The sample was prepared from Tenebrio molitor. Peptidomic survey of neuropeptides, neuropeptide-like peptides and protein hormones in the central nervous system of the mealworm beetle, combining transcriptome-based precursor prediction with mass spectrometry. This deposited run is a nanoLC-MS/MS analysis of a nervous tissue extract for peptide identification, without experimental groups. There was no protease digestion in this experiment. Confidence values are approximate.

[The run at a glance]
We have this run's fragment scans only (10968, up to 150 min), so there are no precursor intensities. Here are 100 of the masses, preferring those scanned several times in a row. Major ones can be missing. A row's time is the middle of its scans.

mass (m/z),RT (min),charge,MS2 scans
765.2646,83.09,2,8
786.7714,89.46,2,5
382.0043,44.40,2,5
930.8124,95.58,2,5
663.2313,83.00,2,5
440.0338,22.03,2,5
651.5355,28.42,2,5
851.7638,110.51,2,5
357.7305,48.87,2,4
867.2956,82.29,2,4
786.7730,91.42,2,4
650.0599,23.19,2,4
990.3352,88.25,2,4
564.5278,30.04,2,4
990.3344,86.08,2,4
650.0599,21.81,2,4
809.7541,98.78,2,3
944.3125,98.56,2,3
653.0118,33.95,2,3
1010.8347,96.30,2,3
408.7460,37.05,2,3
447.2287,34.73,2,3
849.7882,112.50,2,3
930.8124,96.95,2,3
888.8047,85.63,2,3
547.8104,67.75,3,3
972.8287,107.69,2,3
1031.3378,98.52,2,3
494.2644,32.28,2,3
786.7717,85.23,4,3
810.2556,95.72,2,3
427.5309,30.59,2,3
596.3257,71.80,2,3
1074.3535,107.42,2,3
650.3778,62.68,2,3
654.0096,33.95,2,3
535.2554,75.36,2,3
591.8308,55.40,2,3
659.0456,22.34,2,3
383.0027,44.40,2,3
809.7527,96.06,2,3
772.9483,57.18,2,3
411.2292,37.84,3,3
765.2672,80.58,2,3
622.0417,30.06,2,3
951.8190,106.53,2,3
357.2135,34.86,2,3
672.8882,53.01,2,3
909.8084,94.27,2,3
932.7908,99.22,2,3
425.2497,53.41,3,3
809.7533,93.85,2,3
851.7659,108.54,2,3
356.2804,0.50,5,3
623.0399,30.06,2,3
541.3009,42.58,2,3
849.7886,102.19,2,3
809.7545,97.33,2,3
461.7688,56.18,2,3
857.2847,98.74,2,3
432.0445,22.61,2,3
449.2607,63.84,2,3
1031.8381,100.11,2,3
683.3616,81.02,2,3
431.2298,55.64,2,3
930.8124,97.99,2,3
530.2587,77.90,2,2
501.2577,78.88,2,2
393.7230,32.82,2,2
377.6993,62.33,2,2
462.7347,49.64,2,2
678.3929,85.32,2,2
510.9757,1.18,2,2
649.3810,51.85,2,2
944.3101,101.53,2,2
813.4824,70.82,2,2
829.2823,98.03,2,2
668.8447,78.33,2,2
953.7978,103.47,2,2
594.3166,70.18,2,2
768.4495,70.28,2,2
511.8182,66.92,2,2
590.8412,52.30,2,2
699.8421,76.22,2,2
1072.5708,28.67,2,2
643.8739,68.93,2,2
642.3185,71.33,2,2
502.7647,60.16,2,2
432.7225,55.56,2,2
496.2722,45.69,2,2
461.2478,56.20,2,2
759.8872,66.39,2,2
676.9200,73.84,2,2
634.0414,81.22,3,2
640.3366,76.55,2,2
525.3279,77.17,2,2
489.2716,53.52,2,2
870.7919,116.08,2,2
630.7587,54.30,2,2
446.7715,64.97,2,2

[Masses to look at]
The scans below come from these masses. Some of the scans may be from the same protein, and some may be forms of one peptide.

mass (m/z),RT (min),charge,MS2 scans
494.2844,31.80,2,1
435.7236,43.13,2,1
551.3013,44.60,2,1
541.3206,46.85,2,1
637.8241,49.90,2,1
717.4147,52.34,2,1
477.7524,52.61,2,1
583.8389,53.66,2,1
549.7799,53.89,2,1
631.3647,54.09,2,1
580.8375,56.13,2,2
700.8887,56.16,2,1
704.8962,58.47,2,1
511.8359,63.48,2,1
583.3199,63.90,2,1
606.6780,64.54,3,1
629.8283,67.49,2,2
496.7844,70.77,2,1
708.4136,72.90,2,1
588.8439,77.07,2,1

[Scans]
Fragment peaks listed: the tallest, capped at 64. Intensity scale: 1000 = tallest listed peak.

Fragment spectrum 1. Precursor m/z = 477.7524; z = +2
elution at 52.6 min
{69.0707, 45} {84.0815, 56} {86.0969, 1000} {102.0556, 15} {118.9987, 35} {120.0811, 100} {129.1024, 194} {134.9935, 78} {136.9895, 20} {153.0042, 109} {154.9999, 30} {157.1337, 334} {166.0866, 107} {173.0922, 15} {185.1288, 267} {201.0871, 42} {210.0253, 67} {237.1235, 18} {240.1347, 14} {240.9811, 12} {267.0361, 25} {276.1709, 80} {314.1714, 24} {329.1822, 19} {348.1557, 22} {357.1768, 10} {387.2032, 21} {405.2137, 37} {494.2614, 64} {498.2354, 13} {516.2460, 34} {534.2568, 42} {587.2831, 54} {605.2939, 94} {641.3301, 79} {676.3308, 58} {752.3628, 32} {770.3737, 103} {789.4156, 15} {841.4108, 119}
Proposed peptide: IAEFKEAF (prob. 99%)
Protein: Phosphodiesterase (GEV33_009933, A0A8J6H6K7)
Identified fragments:
- y_1, 166.0866
- y_2, 237.1235
- y_4, 494.2614
- y_5, 641.3301
- y_6, 770.3737
- y_7, 841.4108
- b_2, 185.1288
- b_3, 314.1714
- b_7, 789.4156
- y_3-H2O, 348.1557
- y_6-H2O, 752.3628
- a_2, 157.1337
- int. AE-CO, 173.0922
- int. AE, 201.0871
- int. FK, 276.1709
- int. KEA, 329.1822
- int. EFK-H2O, 387.2032
- int. EFK, 405.2137
- int. EFKE, 534.2568
- K-NH3 immonium, 84.0815
- L/I immonium, 86.0969
- E immonium, 102.0556
- F immonium, 120.0811

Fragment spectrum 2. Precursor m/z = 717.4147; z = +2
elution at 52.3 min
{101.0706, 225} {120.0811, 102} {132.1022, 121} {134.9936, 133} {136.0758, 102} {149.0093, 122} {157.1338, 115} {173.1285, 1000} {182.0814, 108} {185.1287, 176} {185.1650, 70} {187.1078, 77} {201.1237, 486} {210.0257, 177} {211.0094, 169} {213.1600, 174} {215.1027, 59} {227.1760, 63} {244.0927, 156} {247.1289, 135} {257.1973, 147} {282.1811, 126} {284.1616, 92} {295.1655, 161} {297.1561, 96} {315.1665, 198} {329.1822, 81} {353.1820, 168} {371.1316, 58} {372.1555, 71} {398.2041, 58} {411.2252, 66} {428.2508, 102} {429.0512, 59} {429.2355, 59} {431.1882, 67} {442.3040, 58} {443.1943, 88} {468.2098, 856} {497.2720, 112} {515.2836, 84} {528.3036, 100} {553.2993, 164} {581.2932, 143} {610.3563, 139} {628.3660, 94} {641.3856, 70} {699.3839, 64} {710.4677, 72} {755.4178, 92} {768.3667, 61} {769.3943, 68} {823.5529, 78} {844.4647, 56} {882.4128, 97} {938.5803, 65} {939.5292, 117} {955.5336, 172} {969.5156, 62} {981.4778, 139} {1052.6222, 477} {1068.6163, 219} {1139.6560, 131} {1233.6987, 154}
Proposed peptide: TVNDLRQKIALY (prob. 98%)
Protein: glutathione transferase (GSTs2, A0A077D0C3)
Identified fragments:
- y_1, 182.0814
- y_2, 295.1655
- y_10, 1233.6987
- b_2, 201.1237
- b_3, 315.1665
- b_6, 699.3839
- b_8, 955.5336
- b_9, 1068.6163
- b_10, 1139.6560
- b_3-H2O, 297.1561
- a_2, 173.1285
- Q immonium, 101.0706
- Y immonium, 136.0758

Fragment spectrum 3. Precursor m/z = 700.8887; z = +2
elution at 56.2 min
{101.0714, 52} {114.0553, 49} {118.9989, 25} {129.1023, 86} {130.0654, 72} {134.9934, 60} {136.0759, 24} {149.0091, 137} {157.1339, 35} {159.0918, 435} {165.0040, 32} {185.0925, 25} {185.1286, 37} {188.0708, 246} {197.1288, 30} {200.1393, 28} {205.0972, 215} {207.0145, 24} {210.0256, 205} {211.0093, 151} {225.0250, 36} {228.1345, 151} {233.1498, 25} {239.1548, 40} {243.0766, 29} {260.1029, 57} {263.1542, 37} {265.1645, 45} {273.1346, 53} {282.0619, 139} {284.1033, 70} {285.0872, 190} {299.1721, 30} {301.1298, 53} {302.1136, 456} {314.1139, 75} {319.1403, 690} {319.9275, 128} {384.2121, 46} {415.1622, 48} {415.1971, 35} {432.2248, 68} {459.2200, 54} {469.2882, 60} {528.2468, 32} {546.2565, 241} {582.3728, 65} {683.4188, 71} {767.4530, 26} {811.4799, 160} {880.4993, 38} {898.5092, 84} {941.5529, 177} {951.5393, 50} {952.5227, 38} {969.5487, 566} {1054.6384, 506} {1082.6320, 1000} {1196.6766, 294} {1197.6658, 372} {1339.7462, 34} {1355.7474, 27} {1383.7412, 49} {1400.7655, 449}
Proposed peptide: (ac)-AAKRITQSAINW (prob. 95%)
Protein: ATP synthase subunit d, mitochondrial (GEV33_005226, A0A8J6LE00)
Identified fragments:
- y_1, 205.0972
- y_2, 319.1403
- y_3, 432.2248
- b_1, 114.0553
- b_2, 185.0925
- b_4, 469.2882
- b_5, 582.3728
- b_6, 683.4188
- b_7, 811.4799
- b_8, 898.5092
- b_9, 969.5487
- b_10, 1082.6320
- b_11, 1196.6766
- y_2-H2O, 301.1298
- y_2-NH3, 302.1136
- y_3-NH3, 415.1971
- b_8-H2O, 880.4993
- b_9-H2O, 951.5393
- b_9-NH3, 952.5227
- a_9, 941.5529
- a_10, 1054.6384
- precursor, 1400.7655
- int. AI-CO, 157.1339
- int. AI, 185.1286
- int. AK, 200.1393
- int. IN, 228.1345
- int. AIN, 299.1721
- Q immonium, 101.0714
- W immonium, 159.0918

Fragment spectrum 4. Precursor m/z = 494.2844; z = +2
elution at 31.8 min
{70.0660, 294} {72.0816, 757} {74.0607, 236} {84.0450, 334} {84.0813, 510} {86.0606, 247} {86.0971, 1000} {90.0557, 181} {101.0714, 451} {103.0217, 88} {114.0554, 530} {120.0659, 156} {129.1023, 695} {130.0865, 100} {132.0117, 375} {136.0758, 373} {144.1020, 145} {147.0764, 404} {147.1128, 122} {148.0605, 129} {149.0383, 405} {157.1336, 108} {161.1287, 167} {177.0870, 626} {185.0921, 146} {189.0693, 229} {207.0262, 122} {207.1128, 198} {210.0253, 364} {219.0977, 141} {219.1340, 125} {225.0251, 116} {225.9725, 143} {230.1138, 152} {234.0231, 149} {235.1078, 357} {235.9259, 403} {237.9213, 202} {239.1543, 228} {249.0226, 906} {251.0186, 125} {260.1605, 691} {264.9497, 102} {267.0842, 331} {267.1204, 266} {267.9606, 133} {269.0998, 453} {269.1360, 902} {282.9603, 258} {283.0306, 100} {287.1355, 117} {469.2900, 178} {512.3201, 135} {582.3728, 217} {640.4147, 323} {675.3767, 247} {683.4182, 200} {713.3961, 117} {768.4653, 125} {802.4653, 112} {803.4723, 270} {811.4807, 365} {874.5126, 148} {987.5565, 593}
Against scan 3, the neutral mass is about 413.21 Da lighter. Recurring here: scan 3's b_1, b_2, b_4, b_5, b_6 and b_7.
Proposed peptide: (ac)-AAKRITQSA (prob. 99%)
Protein: ATP synthase subunit d, mitochondrial (GEV33_005226, A0A8J6LE00)
Identified fragments:
- y_1, 90.0557
- y_2, 177.0870
- y_6, 675.3767
- y_7, 803.4723
- y_8, 874.5126
- b_1, 114.0554
- b_2, 185.0921
- b_4, 469.2900
- b_5, 582.3728
- b_6, 683.4182
- b_7, 811.4807
- y_3-H2O, 287.1355
- a_1, 86.0606
- precursor, 987.5565
- T immonium, 74.0607
- Q-NH3 immonium, 84.0450
- K-NH3 immonium, 84.0813
- L/I immonium, 86.0971
- Q immonium, 101.0714

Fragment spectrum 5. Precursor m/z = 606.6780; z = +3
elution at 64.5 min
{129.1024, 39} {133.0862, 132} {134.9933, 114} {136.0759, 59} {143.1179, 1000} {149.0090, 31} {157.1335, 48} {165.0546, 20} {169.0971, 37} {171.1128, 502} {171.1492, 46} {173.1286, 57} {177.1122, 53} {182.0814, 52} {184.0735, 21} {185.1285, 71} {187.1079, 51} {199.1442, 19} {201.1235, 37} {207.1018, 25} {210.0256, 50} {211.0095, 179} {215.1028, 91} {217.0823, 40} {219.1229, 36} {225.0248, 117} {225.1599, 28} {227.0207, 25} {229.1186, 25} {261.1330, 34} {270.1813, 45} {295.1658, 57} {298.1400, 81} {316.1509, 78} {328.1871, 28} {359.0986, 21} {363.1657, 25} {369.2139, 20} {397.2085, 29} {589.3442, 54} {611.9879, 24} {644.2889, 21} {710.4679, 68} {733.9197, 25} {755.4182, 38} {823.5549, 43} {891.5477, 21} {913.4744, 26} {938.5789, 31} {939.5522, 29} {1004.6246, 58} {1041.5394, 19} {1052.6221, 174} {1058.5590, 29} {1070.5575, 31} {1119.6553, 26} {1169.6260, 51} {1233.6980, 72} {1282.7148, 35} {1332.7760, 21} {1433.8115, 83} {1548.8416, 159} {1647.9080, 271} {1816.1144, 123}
Relative to scan 2, this peptide measures about 384.20 Da heavier. Shared peaks include that scan's y_1, y_2 and y_10.
Proposed peptide: AVVDTVNDLRQKIALY (prob. 99%)
Protein: glutathione transferase (GSTs2, A0A077D0C3)
Identified fragments:
- y_1, 182.0814
- y_2, 295.1658
- y_7, 891.5477
- y_8, 1004.6246
- y_9, 1119.6553
- y_10, 1233.6980
- y_11, 1332.7760
- y_12, 1433.8115
- y_13, 1548.8416
- y_14, 1647.9080
- b_2, 171.1128
- b_3, 270.1813
- a_2, 143.1179
- int. IA-CO, 157.1335
- int. VV-CO, 171.1492
- int. TV-CO, 173.1286
- int. IA, 185.1285
- int. VD-CO, 187.1079
- int. VV, 199.1442
- int. TV, 201.1235
- int. VD, 215.1028
- int. DT, 217.0823
- int. DL, 229.1186
- int. VDT-H2O, 298.1400
- int. VDT, 316.1509
- Y immonium, 136.0759

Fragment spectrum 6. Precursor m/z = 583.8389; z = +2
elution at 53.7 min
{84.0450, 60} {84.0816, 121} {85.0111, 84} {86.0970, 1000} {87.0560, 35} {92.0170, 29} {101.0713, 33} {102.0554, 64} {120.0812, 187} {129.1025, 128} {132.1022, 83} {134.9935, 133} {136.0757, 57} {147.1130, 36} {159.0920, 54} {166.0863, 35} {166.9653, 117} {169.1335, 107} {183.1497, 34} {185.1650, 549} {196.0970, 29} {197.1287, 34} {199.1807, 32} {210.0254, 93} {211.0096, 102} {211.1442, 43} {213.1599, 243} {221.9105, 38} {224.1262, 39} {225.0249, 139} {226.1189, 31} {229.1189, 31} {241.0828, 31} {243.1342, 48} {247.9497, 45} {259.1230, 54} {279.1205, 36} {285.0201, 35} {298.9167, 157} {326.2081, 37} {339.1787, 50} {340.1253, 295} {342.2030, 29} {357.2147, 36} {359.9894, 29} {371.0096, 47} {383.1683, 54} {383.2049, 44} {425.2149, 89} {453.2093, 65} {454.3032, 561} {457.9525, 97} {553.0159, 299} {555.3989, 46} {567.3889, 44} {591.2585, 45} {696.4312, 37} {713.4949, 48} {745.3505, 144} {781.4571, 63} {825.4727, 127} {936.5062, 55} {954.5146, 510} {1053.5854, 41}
Proposed peptide: LVEEELPPLK (prob. 99%)
Protein: Prostaglandin reductase 1 (GEV33_003442, A0A8J6LFB8)
Identified fragments:
- y_1, 147.1130
- y_4, 454.3032
- y_5, 567.3889
- y_6, 696.4312
- y_7, 825.4727
- y_8, 954.5146
- y_9, 1053.5854
- b_2, 213.1599
- b_3, 342.2030
- y_1-H2O, 129.1025
- y_8-H2O, 936.5062
- a_2, 185.1650
- int. LP-CO, 183.1497
- int. LP, 211.1442
- int. VE, 229.1189
- int. EL, 243.1342
- E-H2O immonium, 84.0450
- K-NH3 immonium, 84.0816
- L/I immonium, 86.0970
- E immonium, 102.0554

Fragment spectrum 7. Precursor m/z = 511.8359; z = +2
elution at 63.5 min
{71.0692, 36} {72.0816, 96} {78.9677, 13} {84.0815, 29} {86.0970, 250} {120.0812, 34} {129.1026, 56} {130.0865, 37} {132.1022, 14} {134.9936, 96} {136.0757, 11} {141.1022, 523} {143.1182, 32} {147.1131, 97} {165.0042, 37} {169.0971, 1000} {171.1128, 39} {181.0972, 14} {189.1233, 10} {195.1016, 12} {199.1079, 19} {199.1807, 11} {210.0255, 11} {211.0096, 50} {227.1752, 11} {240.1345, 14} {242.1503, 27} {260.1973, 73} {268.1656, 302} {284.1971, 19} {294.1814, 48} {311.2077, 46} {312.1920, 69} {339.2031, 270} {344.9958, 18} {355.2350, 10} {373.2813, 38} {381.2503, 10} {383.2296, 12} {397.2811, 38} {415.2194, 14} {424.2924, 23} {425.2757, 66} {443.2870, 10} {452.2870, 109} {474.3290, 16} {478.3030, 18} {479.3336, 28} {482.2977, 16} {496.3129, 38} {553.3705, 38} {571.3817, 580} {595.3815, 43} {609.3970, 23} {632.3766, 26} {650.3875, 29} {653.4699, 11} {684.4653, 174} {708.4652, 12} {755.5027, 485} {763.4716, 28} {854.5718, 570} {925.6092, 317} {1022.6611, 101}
Proposed peptide: PAVAIPTLLK (prob. 99%)
Protein: acetyl-CoA C-acetyltransferase (GEV33_013889, A0A8J6H6D4)
Identified fragments:
- y_1, 147.1131
- y_2, 260.1973
- y_3, 373.2813
- y_4, 474.3290
- y_5, 571.3817
- y_6, 684.4653
- y_7, 755.5027
- y_8, 854.5718
- y_9, 925.6092
- b_2, 169.0971
- b_3, 268.1656
- b_4, 339.2031
- b_5, 452.2870
- b_7, 650.3875
- b_8, 763.4716
- y_1-H2O, 129.1026
- y_1-NH3, 130.0865
- y_5-H2O, 553.3705
- b_7-H2O, 632.3766
- a_2, 141.1022
- a_4, 311.2077
- a_5, 424.2924
- precursor, 1022.6611
- int. AV-CO, 143.1182
- int. AV, 171.1128
- int. PT-H2O, 181.0972
- int. PT, 199.1079
- int. LL-CO, 199.1807
- int. LL, 227.1752
- int. AVA, 242.1503
- int. VAI, 284.1971
- int. IPT-H2O, 294.1814
- int. IPT, 312.1920
- int. AVAI, 355.2350
- int. VAIP, 381.2503
- int. AIPT, 383.2296
- int. IPTL, 425.2757
- V immonium, 72.0816
- K-NH3 immonium, 84.0815
- L/I immonium, 86.0970

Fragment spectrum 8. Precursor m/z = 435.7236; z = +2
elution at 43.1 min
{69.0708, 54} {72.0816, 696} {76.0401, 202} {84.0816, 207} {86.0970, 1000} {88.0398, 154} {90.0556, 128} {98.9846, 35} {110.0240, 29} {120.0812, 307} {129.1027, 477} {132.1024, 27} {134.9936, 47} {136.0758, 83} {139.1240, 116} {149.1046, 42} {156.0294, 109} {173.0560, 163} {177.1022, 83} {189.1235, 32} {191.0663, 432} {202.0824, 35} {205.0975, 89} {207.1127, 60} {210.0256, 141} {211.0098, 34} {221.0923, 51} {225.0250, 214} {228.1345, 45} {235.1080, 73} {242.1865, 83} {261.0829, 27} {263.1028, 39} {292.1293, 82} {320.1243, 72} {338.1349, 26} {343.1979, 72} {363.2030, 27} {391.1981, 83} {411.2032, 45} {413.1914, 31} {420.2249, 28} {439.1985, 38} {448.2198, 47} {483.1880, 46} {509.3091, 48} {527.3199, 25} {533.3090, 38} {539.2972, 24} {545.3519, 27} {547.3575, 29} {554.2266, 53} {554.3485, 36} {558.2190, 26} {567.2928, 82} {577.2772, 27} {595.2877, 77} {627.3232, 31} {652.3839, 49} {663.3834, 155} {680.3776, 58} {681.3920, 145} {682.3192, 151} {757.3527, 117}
Proposed peptide: IKAYGFDG (prob. 99%)
Protein: GH18 domain-containing protein (GEV33_010561, A0A8J6HD61)
Identified fragments:
- y_1, 76.0401
- y_2, 191.0663
- y_3, 338.1349
- y_5, 558.2190
- y_7, 757.3527
- b_2, 242.1865
- b_5, 533.3090
- b_6, 680.3776
- y_2-H2O, 173.0560
- y_3-H2O, 320.1243
- a_6, 652.3839
- int. AYG, 292.1293
- int. KAY, 363.2030
- int. KAYG, 420.2249
- int. AYGF, 439.1985
- int. YGFD, 483.1880
- K-NH3 immonium, 84.0816
- L/I immonium, 86.0970
- D immonium, 88.0398
- F immonium, 120.0812
- Y immonium, 136.0758

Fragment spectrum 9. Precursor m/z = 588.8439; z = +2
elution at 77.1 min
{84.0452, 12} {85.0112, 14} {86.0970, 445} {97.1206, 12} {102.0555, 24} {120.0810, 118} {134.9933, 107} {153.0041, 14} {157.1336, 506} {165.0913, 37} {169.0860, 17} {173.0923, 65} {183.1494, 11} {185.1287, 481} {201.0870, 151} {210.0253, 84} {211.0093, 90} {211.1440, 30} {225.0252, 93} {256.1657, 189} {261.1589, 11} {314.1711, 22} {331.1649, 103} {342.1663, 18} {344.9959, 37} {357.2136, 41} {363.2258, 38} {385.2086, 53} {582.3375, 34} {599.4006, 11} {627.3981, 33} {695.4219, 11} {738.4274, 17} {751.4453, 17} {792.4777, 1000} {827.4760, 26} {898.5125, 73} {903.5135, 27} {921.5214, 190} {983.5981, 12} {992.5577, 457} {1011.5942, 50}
Proposed peptide: ALAEPIRFLF (prob. 99%)
Protein: glutathione transferase (GSTs2, A0A077D0C3)
Identified fragments:
- y_4, 582.3375
- y_5, 695.4219
- y_6, 792.4777
- y_7, 921.5214
- y_8, 992.5577
- b_2, 185.1287
- b_3, 256.1657
- b_4, 385.2086
- b_7, 751.4453
- b_8, 898.5125
- b_9, 1011.5942
- y_2-H2O, 261.1589
- y_7-H2O, 903.5135
- a_2, 157.1336
- a_4, 357.2136
- a_9, 983.5981
- int. AE-CO, 173.0923
- int. PI-CO, 183.1494
- int. AE, 201.0870
- int. PI, 211.1440
- int. LAE, 314.1711
- int. PIRFL, 627.3981
- E-H2O immonium, 84.0452
- L/I immonium, 86.0970
- E immonium, 102.0555
- F immonium, 120.0810

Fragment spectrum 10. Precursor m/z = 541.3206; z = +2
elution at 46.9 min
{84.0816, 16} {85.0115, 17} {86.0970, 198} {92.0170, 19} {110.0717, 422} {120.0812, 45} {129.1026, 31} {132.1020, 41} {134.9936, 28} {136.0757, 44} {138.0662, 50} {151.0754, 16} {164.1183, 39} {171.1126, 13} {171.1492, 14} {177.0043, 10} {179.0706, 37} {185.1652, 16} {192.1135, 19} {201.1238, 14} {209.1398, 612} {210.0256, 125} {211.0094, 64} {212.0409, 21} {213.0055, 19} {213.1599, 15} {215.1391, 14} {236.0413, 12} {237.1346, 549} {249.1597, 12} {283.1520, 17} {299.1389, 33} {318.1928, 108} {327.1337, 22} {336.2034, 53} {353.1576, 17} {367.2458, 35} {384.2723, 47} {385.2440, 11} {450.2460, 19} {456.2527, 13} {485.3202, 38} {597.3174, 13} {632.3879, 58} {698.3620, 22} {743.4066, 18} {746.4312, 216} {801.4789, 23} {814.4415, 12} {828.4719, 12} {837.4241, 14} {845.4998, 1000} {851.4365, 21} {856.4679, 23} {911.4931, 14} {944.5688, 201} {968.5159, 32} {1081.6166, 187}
Proposed peptide: HVVNFTPRL-(amid) (prob. 99%)
Protein: Pyrokinin (A0A977SQC6)
Identified fragments:
- y_3, 384.2723
- y_4, 485.3202
- y_5, 632.3879
- y_6, 746.4312
- y_7, 845.4998
- y_8, 944.5688
- b_2, 237.1346
- b_3, 336.2034
- b_4, 450.2460
- b_5, 597.3174
- b_6, 698.3620
- y_3-NH3, 367.2458
- y_7-NH3, 828.4719
- b_3-H2O, 318.1928
- a_2, 209.1398
- L/I immonium, 86.0970
- H immonium, 110.0717
- F immonium, 120.0812

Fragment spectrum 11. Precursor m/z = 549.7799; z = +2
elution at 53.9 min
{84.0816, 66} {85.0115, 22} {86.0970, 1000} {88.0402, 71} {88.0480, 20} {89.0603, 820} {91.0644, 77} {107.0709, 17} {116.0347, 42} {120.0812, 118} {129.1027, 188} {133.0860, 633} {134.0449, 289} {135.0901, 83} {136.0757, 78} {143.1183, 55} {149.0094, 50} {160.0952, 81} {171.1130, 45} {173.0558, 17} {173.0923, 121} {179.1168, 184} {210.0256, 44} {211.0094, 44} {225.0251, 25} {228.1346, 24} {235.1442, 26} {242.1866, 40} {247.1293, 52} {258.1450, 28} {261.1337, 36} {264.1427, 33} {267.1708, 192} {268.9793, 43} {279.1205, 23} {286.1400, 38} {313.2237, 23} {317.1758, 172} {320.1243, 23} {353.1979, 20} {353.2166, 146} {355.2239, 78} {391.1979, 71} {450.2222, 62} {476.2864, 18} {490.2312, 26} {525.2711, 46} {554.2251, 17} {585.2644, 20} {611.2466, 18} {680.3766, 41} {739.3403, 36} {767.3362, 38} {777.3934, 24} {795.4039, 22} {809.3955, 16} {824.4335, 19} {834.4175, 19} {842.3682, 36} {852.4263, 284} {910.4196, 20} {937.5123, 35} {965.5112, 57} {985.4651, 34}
Compared with scan 8, this peptide measures about 228.11 Da heavier. Recurring here: that scan's b_2 and b_6. Shifted by that mass: that scan's y_7 to 985.4651 (y_9 here).
Proposed peptide: IKAYGFDGLD (prob. 99%)
Protein: GH18 domain-containing protein (GEV33_010561, A0A8J6HD61)
Identified fragments:
- y_1, 134.0449
- y_2, 247.1293
- y_9, 985.4651
- b_2, 242.1866
- b_3, 313.2237
- b_4, 476.2864
- b_6, 680.3766
- b_7, 795.4039
- b_8, 852.4263
- b_9, 965.5112
- y_1-H2O, 116.0347
- y_3-H2O, 286.1400
- b_7-H2O, 777.3934
- b_8-H2O, 834.4175
- a_8, 824.4335
- a_9, 937.5123
- int. GFD, 320.1243
- K-NH3 immonium, 84.0816
- L/I immonium, 86.0970
- D immonium, 88.0402
- F immonium, 120.0812
- Y immonium, 136.0757

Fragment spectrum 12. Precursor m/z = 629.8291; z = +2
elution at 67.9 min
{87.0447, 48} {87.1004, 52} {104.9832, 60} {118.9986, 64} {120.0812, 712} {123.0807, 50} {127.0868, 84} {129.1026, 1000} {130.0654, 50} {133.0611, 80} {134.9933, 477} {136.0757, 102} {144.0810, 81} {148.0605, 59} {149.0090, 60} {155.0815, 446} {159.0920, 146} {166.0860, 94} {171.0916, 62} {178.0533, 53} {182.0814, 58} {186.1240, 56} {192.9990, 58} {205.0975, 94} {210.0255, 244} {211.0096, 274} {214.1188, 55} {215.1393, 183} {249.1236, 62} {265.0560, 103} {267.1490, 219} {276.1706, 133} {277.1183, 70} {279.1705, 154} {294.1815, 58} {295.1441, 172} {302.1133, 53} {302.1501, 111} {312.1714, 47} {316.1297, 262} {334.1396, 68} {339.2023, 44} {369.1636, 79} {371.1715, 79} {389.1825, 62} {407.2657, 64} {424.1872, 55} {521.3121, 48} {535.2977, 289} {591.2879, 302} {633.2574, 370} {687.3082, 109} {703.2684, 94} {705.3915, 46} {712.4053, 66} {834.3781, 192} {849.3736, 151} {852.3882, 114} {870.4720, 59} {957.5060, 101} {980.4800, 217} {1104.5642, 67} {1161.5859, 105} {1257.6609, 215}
Proposed peptide: PGFSSAGTFKIF (prob. 99%)
Protein: receptor protein serine/threonine kinase (GEV33_011131, A0A8J6L5D4)
Identified fragments:
- y_1, 166.0860
- y_2, 279.1705
- y_3, 407.2657
- y_6, 712.4053
- y_8, 870.4720
- y_9, 957.5060
- y_10, 1104.5642
- y_11, 1161.5859
- b_2, 155.0815
- b_3, 302.1501
- b_4, 389.1825
- b_9, 852.3882
- b_10, 980.4800
- b_4-H2O, 371.1715
- b_8-H2O, 687.3082
- b_9-H2O, 834.3781
- a_2, 127.0868
- F immonium, 120.0812

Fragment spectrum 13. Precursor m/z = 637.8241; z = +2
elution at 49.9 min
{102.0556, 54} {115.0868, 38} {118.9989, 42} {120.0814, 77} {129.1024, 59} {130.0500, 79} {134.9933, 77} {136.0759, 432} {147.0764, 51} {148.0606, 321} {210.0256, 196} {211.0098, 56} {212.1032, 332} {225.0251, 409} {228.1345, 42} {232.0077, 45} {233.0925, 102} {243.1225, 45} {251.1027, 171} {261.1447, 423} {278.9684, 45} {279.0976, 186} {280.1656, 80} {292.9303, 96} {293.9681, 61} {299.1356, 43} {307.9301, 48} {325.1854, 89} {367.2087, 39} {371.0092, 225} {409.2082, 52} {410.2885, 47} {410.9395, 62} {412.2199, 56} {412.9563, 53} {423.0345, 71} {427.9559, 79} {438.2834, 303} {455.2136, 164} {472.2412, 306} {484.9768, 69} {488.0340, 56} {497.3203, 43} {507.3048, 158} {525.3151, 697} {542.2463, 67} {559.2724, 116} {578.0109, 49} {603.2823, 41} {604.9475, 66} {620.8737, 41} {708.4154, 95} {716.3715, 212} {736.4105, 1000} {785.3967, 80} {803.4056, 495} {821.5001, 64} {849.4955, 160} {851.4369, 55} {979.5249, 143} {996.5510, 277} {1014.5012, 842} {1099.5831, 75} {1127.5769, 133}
Proposed peptide: YDPRALSPNLE (prob. 99%)
Protein: GH18 domain-containing protein (GEV33_010561, A0A8J6HD61)
Identified fragments:
- y_1, 148.0606
- y_2, 261.1447
- y_4, 472.2412
- y_5, 559.2724
- y_9, 996.5510
- b_2, 279.0976
- b_6, 716.3715
- b_7, 803.4056
- b_9, 1014.5012
- b_10, 1127.5769
- y_1-H2O, 130.0500
- y_4-NH3, 455.2136
- y_5-NH3, 542.2463
- y_9-NH3, 979.5249
- b_7-H2O, 785.3967
- a_2, 251.1027
- a_10, 1099.5831
- int. PN, 212.1032
- int. NL, 228.1345
- int. SPN, 299.1356
- int. PNL, 325.1854
- int. LSPN, 412.2199
- int. PRAL, 438.2834
- int. PRALS, 525.3151
- E immonium, 102.0556
- Y immonium, 136.0759

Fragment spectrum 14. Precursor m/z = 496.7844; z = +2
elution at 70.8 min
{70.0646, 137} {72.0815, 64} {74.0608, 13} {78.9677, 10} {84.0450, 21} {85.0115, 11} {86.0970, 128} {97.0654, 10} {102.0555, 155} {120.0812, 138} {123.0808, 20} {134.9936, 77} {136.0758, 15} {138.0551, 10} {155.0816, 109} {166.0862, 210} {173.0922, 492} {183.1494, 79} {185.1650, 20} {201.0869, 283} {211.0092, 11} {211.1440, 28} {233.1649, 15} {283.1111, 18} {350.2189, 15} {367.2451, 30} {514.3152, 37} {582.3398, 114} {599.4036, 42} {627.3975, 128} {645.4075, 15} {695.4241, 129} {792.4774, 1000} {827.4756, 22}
Against scan 9, this peptide measures about 184.12 Da lighter. The peaks in common include that scan's y_4, y_5 and y_6. Moved by the same mass: scan 9's b_4 to 201.0869 (b_2 here), b_9 to 827.4756 (b_7 here).
Proposed peptide: AEPIRFLF (prob. 98%)
Protein: glutathione transferase (GSTs2, A0A077D0C3)
Identified fragments:
- y_1, 166.0862
- y_4, 582.3398
- y_5, 695.4241
- y_6, 792.4774
- b_2, 201.0869
- b_7, 827.4756
- a_2, 173.0922
- int. PI-CO, 183.1494
- int. PI, 211.1440
- int. PIR, 367.2451
- int. PIRF, 514.3152
- int. PIRFL, 627.3975
- P immonium, 70.0646
- E-H2O immonium, 84.0450
- L/I immonium, 86.0970
- E immonium, 102.0555
- F immonium, 120.0812

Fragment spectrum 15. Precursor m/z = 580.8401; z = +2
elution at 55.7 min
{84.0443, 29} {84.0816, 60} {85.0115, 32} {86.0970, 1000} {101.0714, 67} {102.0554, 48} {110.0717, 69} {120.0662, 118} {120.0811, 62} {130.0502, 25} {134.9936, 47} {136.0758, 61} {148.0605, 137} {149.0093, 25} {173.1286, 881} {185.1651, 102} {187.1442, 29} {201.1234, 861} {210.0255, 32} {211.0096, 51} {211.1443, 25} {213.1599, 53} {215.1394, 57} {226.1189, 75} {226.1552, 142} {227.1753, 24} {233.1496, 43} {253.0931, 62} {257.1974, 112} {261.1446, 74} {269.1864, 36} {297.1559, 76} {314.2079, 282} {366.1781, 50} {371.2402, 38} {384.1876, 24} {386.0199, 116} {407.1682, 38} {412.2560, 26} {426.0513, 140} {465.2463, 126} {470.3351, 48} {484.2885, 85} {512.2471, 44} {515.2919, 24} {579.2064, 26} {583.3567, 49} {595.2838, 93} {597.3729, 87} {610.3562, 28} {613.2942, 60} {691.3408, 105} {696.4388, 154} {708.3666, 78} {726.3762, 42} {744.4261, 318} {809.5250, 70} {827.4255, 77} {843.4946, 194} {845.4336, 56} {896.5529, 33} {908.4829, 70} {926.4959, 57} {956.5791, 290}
Proposed peptide: HDLVPEPKIL (prob. 98%)
Protein: Cytochrome c oxidase subunit 5A, mitochondrial (GEV33_004642, A0A8J6LEA4)
Identified fragments:
- y_4, 470.3351
- b_2, 253.0931
- b_3, 366.1781
- b_4, 465.2463
- b_6, 691.3408
- b_9^2, 515.2919
- y_2-H2O, 227.1753
- E-H2O immonium, 84.0443
- K-NH3 immonium, 84.0816
- L/I immonium, 86.0970
- E immonium, 102.0554
- H immonium, 110.0717

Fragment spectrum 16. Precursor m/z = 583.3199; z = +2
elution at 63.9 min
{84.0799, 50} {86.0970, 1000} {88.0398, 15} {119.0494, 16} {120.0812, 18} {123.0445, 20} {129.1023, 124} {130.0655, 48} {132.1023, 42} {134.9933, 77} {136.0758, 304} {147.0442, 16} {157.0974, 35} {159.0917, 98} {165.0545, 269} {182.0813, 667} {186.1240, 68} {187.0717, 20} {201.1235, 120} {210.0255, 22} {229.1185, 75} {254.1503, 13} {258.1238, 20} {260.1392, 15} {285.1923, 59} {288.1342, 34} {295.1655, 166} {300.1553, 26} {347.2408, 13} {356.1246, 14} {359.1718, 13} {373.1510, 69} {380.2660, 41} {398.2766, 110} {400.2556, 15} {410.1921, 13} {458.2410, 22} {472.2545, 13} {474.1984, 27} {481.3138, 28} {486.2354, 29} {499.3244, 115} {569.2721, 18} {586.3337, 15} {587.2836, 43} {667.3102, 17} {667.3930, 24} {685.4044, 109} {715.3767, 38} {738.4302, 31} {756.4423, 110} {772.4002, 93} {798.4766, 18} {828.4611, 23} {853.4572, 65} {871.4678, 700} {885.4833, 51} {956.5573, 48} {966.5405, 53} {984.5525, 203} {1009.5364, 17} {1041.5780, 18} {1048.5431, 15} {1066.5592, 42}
Proposed peptide: VGKLTWADLY (prob. 99%)
Protein: glutathione transferase (GSTs2, A0A077D0C3)
Identified fragments:
- y_1, 182.0813
- y_2, 295.1655
- y_3, 410.1921
- y_5, 667.3102
- y_8, 1009.5364
- y_9, 1066.5592
- b_2, 157.0974
- b_3, 285.1923
- b_4, 398.2766
- b_5, 499.3244
- b_6, 685.4044
- b_7, 756.4423
- b_8, 871.4678
- b_9, 984.5525
- y_9-H2O, 1048.5431
- b_4-H2O, 380.2660
- b_5-H2O, 481.3138
- b_6-H2O, 667.3930
- b_7-H2O, 738.4302
- b_8-H2O, 853.4572
- b_9-H2O, 966.5405
- a_2, 129.1023
- a_9, 956.5573
- int. GK, 186.1240
- int. AD, 187.0717
- int. DL-CO, 201.1235
- int. DL, 229.1185
- int. WA, 258.1238
- int. TW-CO, 260.1392
- int. TW, 288.1342
- int. ADL, 300.1553
- int. TWA, 359.1718
- int. WAD, 373.1510
- int. GKLT, 400.2556
- int. LTWA, 472.2545
- int. TWAD, 474.1984
- int. WADL, 486.2354
- K-NH3 immonium, 84.0799
- L/I immonium, 86.0970
- D immonium, 88.0398
- Y immonium, 136.0758
- W immonium, 159.0917

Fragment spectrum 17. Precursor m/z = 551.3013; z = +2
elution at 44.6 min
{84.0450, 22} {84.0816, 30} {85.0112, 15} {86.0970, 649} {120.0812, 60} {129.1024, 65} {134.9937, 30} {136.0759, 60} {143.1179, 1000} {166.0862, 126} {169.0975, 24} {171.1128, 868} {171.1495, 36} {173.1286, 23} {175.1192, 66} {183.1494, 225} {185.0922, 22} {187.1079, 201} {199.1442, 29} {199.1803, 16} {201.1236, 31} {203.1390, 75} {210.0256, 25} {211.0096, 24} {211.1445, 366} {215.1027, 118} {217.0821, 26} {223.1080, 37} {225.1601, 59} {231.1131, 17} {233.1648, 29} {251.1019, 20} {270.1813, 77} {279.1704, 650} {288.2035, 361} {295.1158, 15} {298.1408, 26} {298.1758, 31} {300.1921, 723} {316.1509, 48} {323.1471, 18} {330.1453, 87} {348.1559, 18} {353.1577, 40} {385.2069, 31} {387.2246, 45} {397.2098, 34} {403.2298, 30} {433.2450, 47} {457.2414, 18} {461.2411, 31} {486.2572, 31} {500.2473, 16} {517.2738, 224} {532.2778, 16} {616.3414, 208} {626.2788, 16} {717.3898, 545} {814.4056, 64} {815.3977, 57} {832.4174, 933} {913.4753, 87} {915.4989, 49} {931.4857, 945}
Relative to scan 5, the neutral mass is about 716.42 Da lighter. Shared peaks include that scan's b_2 and b_3. Moved by the same mass: scan 5's y_7 to 175.1192 (y_1 here), y_8 to 288.2035 (y_2 here), y_9 to 403.2298 (y_3 here), y_10 to 517.2738 (y_4 here), y_11 to 616.3414 (y_5 here).
Proposed peptide: AVVDTVNDLR (prob. 99%)
Protein: glutathione transferase (GSTs2, A0A077D0C3)
Identified fragments:
- y_1, 175.1192
- y_2, 288.2035
- y_3, 403.2298
- y_4, 517.2738
- y_5, 616.3414
- y_6, 717.3898
- y_7, 832.4174
- y_8, 931.4857
- b_2, 171.1128
- b_3, 270.1813
- b_4, 385.2069
- b_5, 486.2572
- y_4-NH3, 500.2473
- y_7-NH3, 815.3977
- y_8-H2O, 913.4753
- y_8-H2O^2, 457.2414
- a_2, 143.1179
- int. VV-CO, 171.1495
- int. TV-CO, 173.1286
- int. VD-CO, 187.1079
- int. VV, 199.1442
- int. TV, 201.1236
- int. VD, 215.1027
- int. DT, 217.0821
- int. VDT-H2O, 298.1408
- int. VDT, 316.1509
- L/I immonium, 86.0970

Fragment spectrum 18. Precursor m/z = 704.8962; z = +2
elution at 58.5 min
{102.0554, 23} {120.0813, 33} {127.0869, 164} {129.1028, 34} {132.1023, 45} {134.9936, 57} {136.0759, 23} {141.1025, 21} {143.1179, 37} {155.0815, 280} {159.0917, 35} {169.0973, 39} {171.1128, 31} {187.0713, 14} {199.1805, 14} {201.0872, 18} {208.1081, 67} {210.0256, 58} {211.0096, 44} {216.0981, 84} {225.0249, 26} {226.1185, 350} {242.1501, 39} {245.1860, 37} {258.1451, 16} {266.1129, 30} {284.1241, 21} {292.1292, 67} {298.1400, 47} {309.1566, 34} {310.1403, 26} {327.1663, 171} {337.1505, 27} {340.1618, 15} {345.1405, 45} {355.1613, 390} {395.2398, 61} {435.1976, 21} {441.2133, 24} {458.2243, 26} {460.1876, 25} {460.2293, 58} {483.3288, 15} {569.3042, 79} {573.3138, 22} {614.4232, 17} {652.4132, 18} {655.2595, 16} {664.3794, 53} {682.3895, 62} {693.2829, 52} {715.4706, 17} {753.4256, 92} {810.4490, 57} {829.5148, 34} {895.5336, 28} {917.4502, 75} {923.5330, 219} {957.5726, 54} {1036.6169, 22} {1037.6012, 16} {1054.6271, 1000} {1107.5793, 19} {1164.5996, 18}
Proposed peptide: GPAEPGANTKIAGLL (prob. 99%)
Protein: GH18 domain-containing protein (GEV33_010561, A0A8J6HD61)
Identified fragments:
- y_1, 132.1023
- y_2, 245.1860
- y_6, 614.4232
- y_7, 715.4706
- y_8, 829.5148
- y_10, 957.5726
- y_11, 1054.6271
- b_2, 155.0815
- b_3, 226.1185
- b_4, 355.1613
- b_12, 1107.5793
- b_13, 1164.5996
- y_11-H2O, 1036.6169
- y_11-NH3, 1037.6012
- b_3-H2O, 208.1081
- b_4-H2O, 337.1505
- a_2, 127.0869
- a_4, 327.1663
- int. PA-CO, 141.1025
- int. GL-CO, 143.1179
- int. PA, 169.0973
- int. GL, 171.1128
- int. AE, 201.0872
- int. NT, 216.0981
- int. IAG, 242.1501
- int. EPG-H2O, 266.1129
- int. EPG, 284.1241
- int. PAE, 298.1400
- int. PGAN, 340.1618
- int. PGANTK, 569.3042
- E immonium, 102.0554

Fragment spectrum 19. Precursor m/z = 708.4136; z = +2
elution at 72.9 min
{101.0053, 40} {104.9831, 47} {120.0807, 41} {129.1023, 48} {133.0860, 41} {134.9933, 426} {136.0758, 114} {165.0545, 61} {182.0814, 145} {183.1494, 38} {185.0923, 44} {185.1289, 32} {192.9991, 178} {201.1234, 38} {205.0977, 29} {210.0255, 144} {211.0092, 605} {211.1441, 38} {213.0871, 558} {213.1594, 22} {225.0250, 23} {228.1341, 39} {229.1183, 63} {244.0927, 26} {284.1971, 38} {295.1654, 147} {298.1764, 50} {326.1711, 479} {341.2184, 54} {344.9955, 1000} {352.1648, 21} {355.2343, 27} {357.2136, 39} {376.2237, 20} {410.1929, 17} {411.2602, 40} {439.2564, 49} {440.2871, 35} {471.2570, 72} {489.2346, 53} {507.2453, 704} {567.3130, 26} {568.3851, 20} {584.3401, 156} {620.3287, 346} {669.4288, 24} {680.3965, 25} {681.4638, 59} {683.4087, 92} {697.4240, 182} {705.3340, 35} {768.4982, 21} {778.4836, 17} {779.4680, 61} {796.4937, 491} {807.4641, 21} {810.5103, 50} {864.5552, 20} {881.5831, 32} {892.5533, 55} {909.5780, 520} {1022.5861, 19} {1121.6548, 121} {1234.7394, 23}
Proposed peptide: IDKNILVIPDLY (prob. 99%)
Protein: glutamate dehydrogenase [NAD(P)(+)] (GEV33_007337, A0A8J6LB64)
Identified fragments:
- y_1, 182.0814
- y_2, 295.1654
- y_3, 410.1929
- y_4, 507.2453
- y_5, 620.3287
- b_2, 229.1183
- b_3, 357.2136
- b_4, 471.2570
- b_5, 584.3401
- b_6, 697.4240
- b_7, 796.4937
- b_8, 909.5780
- b_10, 1121.6548
- b_11, 1234.7394
- y_4-H2O, 489.2346
- b_5-NH3, 567.3130
- b_6-NH3, 680.3965
- b_7-H2O, 778.4836
- b_7-NH3, 779.4680
- b_8-NH3, 892.5533
- a_2, 201.1234
- a_6, 669.4288
- a_7, 768.4982
- a_8, 881.5831
- int. IP-CO, 183.1494
- int. PD-CO, 185.0923
- int. IP, 211.1441
- int. PD, 213.0871
- int. LV, 213.1594
- int. NI, 228.1341
- int. IPD, 326.1711
- int. NIL, 341.2184
- int. IPDL, 439.2564
- int. NILV, 440.2871
- Y immonium, 136.0758

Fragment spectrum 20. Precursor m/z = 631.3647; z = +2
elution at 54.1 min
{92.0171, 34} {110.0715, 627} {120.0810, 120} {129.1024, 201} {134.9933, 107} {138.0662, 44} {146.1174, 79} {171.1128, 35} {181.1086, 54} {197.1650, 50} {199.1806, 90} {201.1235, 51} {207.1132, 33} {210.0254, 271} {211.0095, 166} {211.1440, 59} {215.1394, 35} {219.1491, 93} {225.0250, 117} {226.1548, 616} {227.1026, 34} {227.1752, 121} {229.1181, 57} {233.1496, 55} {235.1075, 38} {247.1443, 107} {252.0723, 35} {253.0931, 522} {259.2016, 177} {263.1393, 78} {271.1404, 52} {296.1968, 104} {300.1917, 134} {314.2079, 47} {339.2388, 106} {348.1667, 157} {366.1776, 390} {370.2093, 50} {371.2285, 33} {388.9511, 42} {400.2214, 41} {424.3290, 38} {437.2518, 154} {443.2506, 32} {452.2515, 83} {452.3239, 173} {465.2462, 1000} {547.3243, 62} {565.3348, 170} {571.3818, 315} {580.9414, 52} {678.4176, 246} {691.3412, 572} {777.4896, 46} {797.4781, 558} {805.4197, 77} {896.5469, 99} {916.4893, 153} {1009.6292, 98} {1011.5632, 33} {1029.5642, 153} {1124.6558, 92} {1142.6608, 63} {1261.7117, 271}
Relative to scan 15, this peptide measures about 101.05 Da heavier. Shared peaks include that scan's b_2, b_3, b_4 and b_6. Moved by the same mass: scan 15's y_4 to 571.3818 (y_5 here).
Proposed peptide: HDLVPEPKILT (prob. 99%)
Protein: Cytochrome c oxidase subunit 5A, mitochondrial (GEV33_004642, A0A8J6LEA4)
Identified fragments:
- y_2, 233.1496
- y_5, 571.3818
- y_7, 797.4781
- y_8, 896.5469
- y_9, 1009.6292
- y_10, 1124.6558
- b_2, 253.0931
- b_3, 366.1776
- b_4, 465.2462
- b_6, 691.3412
- b_8, 916.4893
- b_9, 1029.5642
- b_10, 1142.6608
- y_2-H2O, 215.1394
- b_3-H2O, 348.1667
- b_9-H2O, 1011.5632
- a_4, 437.2518
- precursor, 1261.7117
- int. IL-CO, 199.1806
- int. DL-CO, 201.1235
- int. PK, 226.1548
- int. PE, 227.1026
- int. IL, 227.1752
- int. DL, 229.1181
- int. PKI, 339.2388
- int. PEPK, 452.2515
- int. PKIL, 452.3239
- int. PEPKI, 565.3348
- int. PEPKIL, 678.4176
- H immonium, 110.0715

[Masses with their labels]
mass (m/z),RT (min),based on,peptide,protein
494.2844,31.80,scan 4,(ac)-AAKRITQSA,"ATP synthase subunit d, mitochondrial (A0A8J6LE00)"
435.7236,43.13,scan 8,IKAYGFDG,GH18 domain-containing protein (A0A8J6HD61)
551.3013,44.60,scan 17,AVVDTVNDLR,GSTs2
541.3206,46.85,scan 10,HVVNFTPRL-(amid),Pyrokinin (A0A977SQC6)
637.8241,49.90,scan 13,YDPRALSPNLE,GH18 domain-containing protein (A0A8J6HD61)
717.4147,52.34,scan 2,TVNDLRQKIALY,GSTs2
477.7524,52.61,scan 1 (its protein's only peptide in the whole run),IAEFKEAF,Phosphodiesterase (A0A8J6H6K7) (rests on one peptide)
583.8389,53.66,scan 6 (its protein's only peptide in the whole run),LVEEELPPLK,Prostaglandin reductase 1 (A0A8J6LFB8) (rests on one peptide)
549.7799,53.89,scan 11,IKAYGFDGLD,GH18 domain-containing protein (A0A8J6HD61)
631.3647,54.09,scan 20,HDLVPEPKILT,"Cytochrome c oxidase subunit 5A, mitochondrial (A0A8J6LEA4)"
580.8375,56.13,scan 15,HDLVPEPKIL,"Cytochrome c oxidase subunit 5A, mitochondrial (A0A8J6LEA4)"
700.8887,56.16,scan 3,(ac)-AAKRITQSAINW,"ATP synthase subunit d, mitochondrial (A0A8J6LE00)"
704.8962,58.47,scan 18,GPAEPGANTKIAGLL,GH18 domain-containing protein (A0A8J6HD61)
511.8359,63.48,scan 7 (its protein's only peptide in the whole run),PAVAIPTLLK,acetyl-CoA C-acetyltransferase (A0A8J6H6D4) (rests on one peptide)
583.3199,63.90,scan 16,VGKLTWADLY,GSTs2
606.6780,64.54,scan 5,AVVDTVNDLRQKIALY,GSTs2
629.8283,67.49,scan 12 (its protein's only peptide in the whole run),PGFSSAGTFKIF,receptor protein serine/threonine kinase (A0A8J6L5D4) (rests on one peptide)
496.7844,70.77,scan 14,AEPIRFLF,GSTs2
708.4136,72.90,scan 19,IDKNILVIPDLY,glutamate dehydrogenase [NAD(P)(+)] (A0A8J6LB64)
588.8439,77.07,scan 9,ALAEPIRFLF,GSTs2

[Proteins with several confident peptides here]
- Scans 2, 5, 9, 14, 16 and 17: 6 peptides of glutathione transferase (GSTs2, A0A077D0C3). These scans cover residues 14-23, 91-106 and 147-156 of its 205 residues.
- Scans 3 and 4: 2 peptides of ATP synthase subunit d, mitochondrial (GEV33_005226, A0A8J6LE00). These scans cover residues 2-13 of its 174 residues.
- Scans 8, 11, 13 and 18: 4 peptides of GH18 domain-containing protein (GEV33_010561, A0A8J6HD61). These scans cover residues 590-599, 676-686 and 769-783 of its 886 residues.
- Scans 15 and 20: 2 peptides of Cytochrome c oxidase subunit 5A, mitochondrial (GEV33_004642, A0A8J6LEA4). These scans cover residues 69-79 of its 151 residues.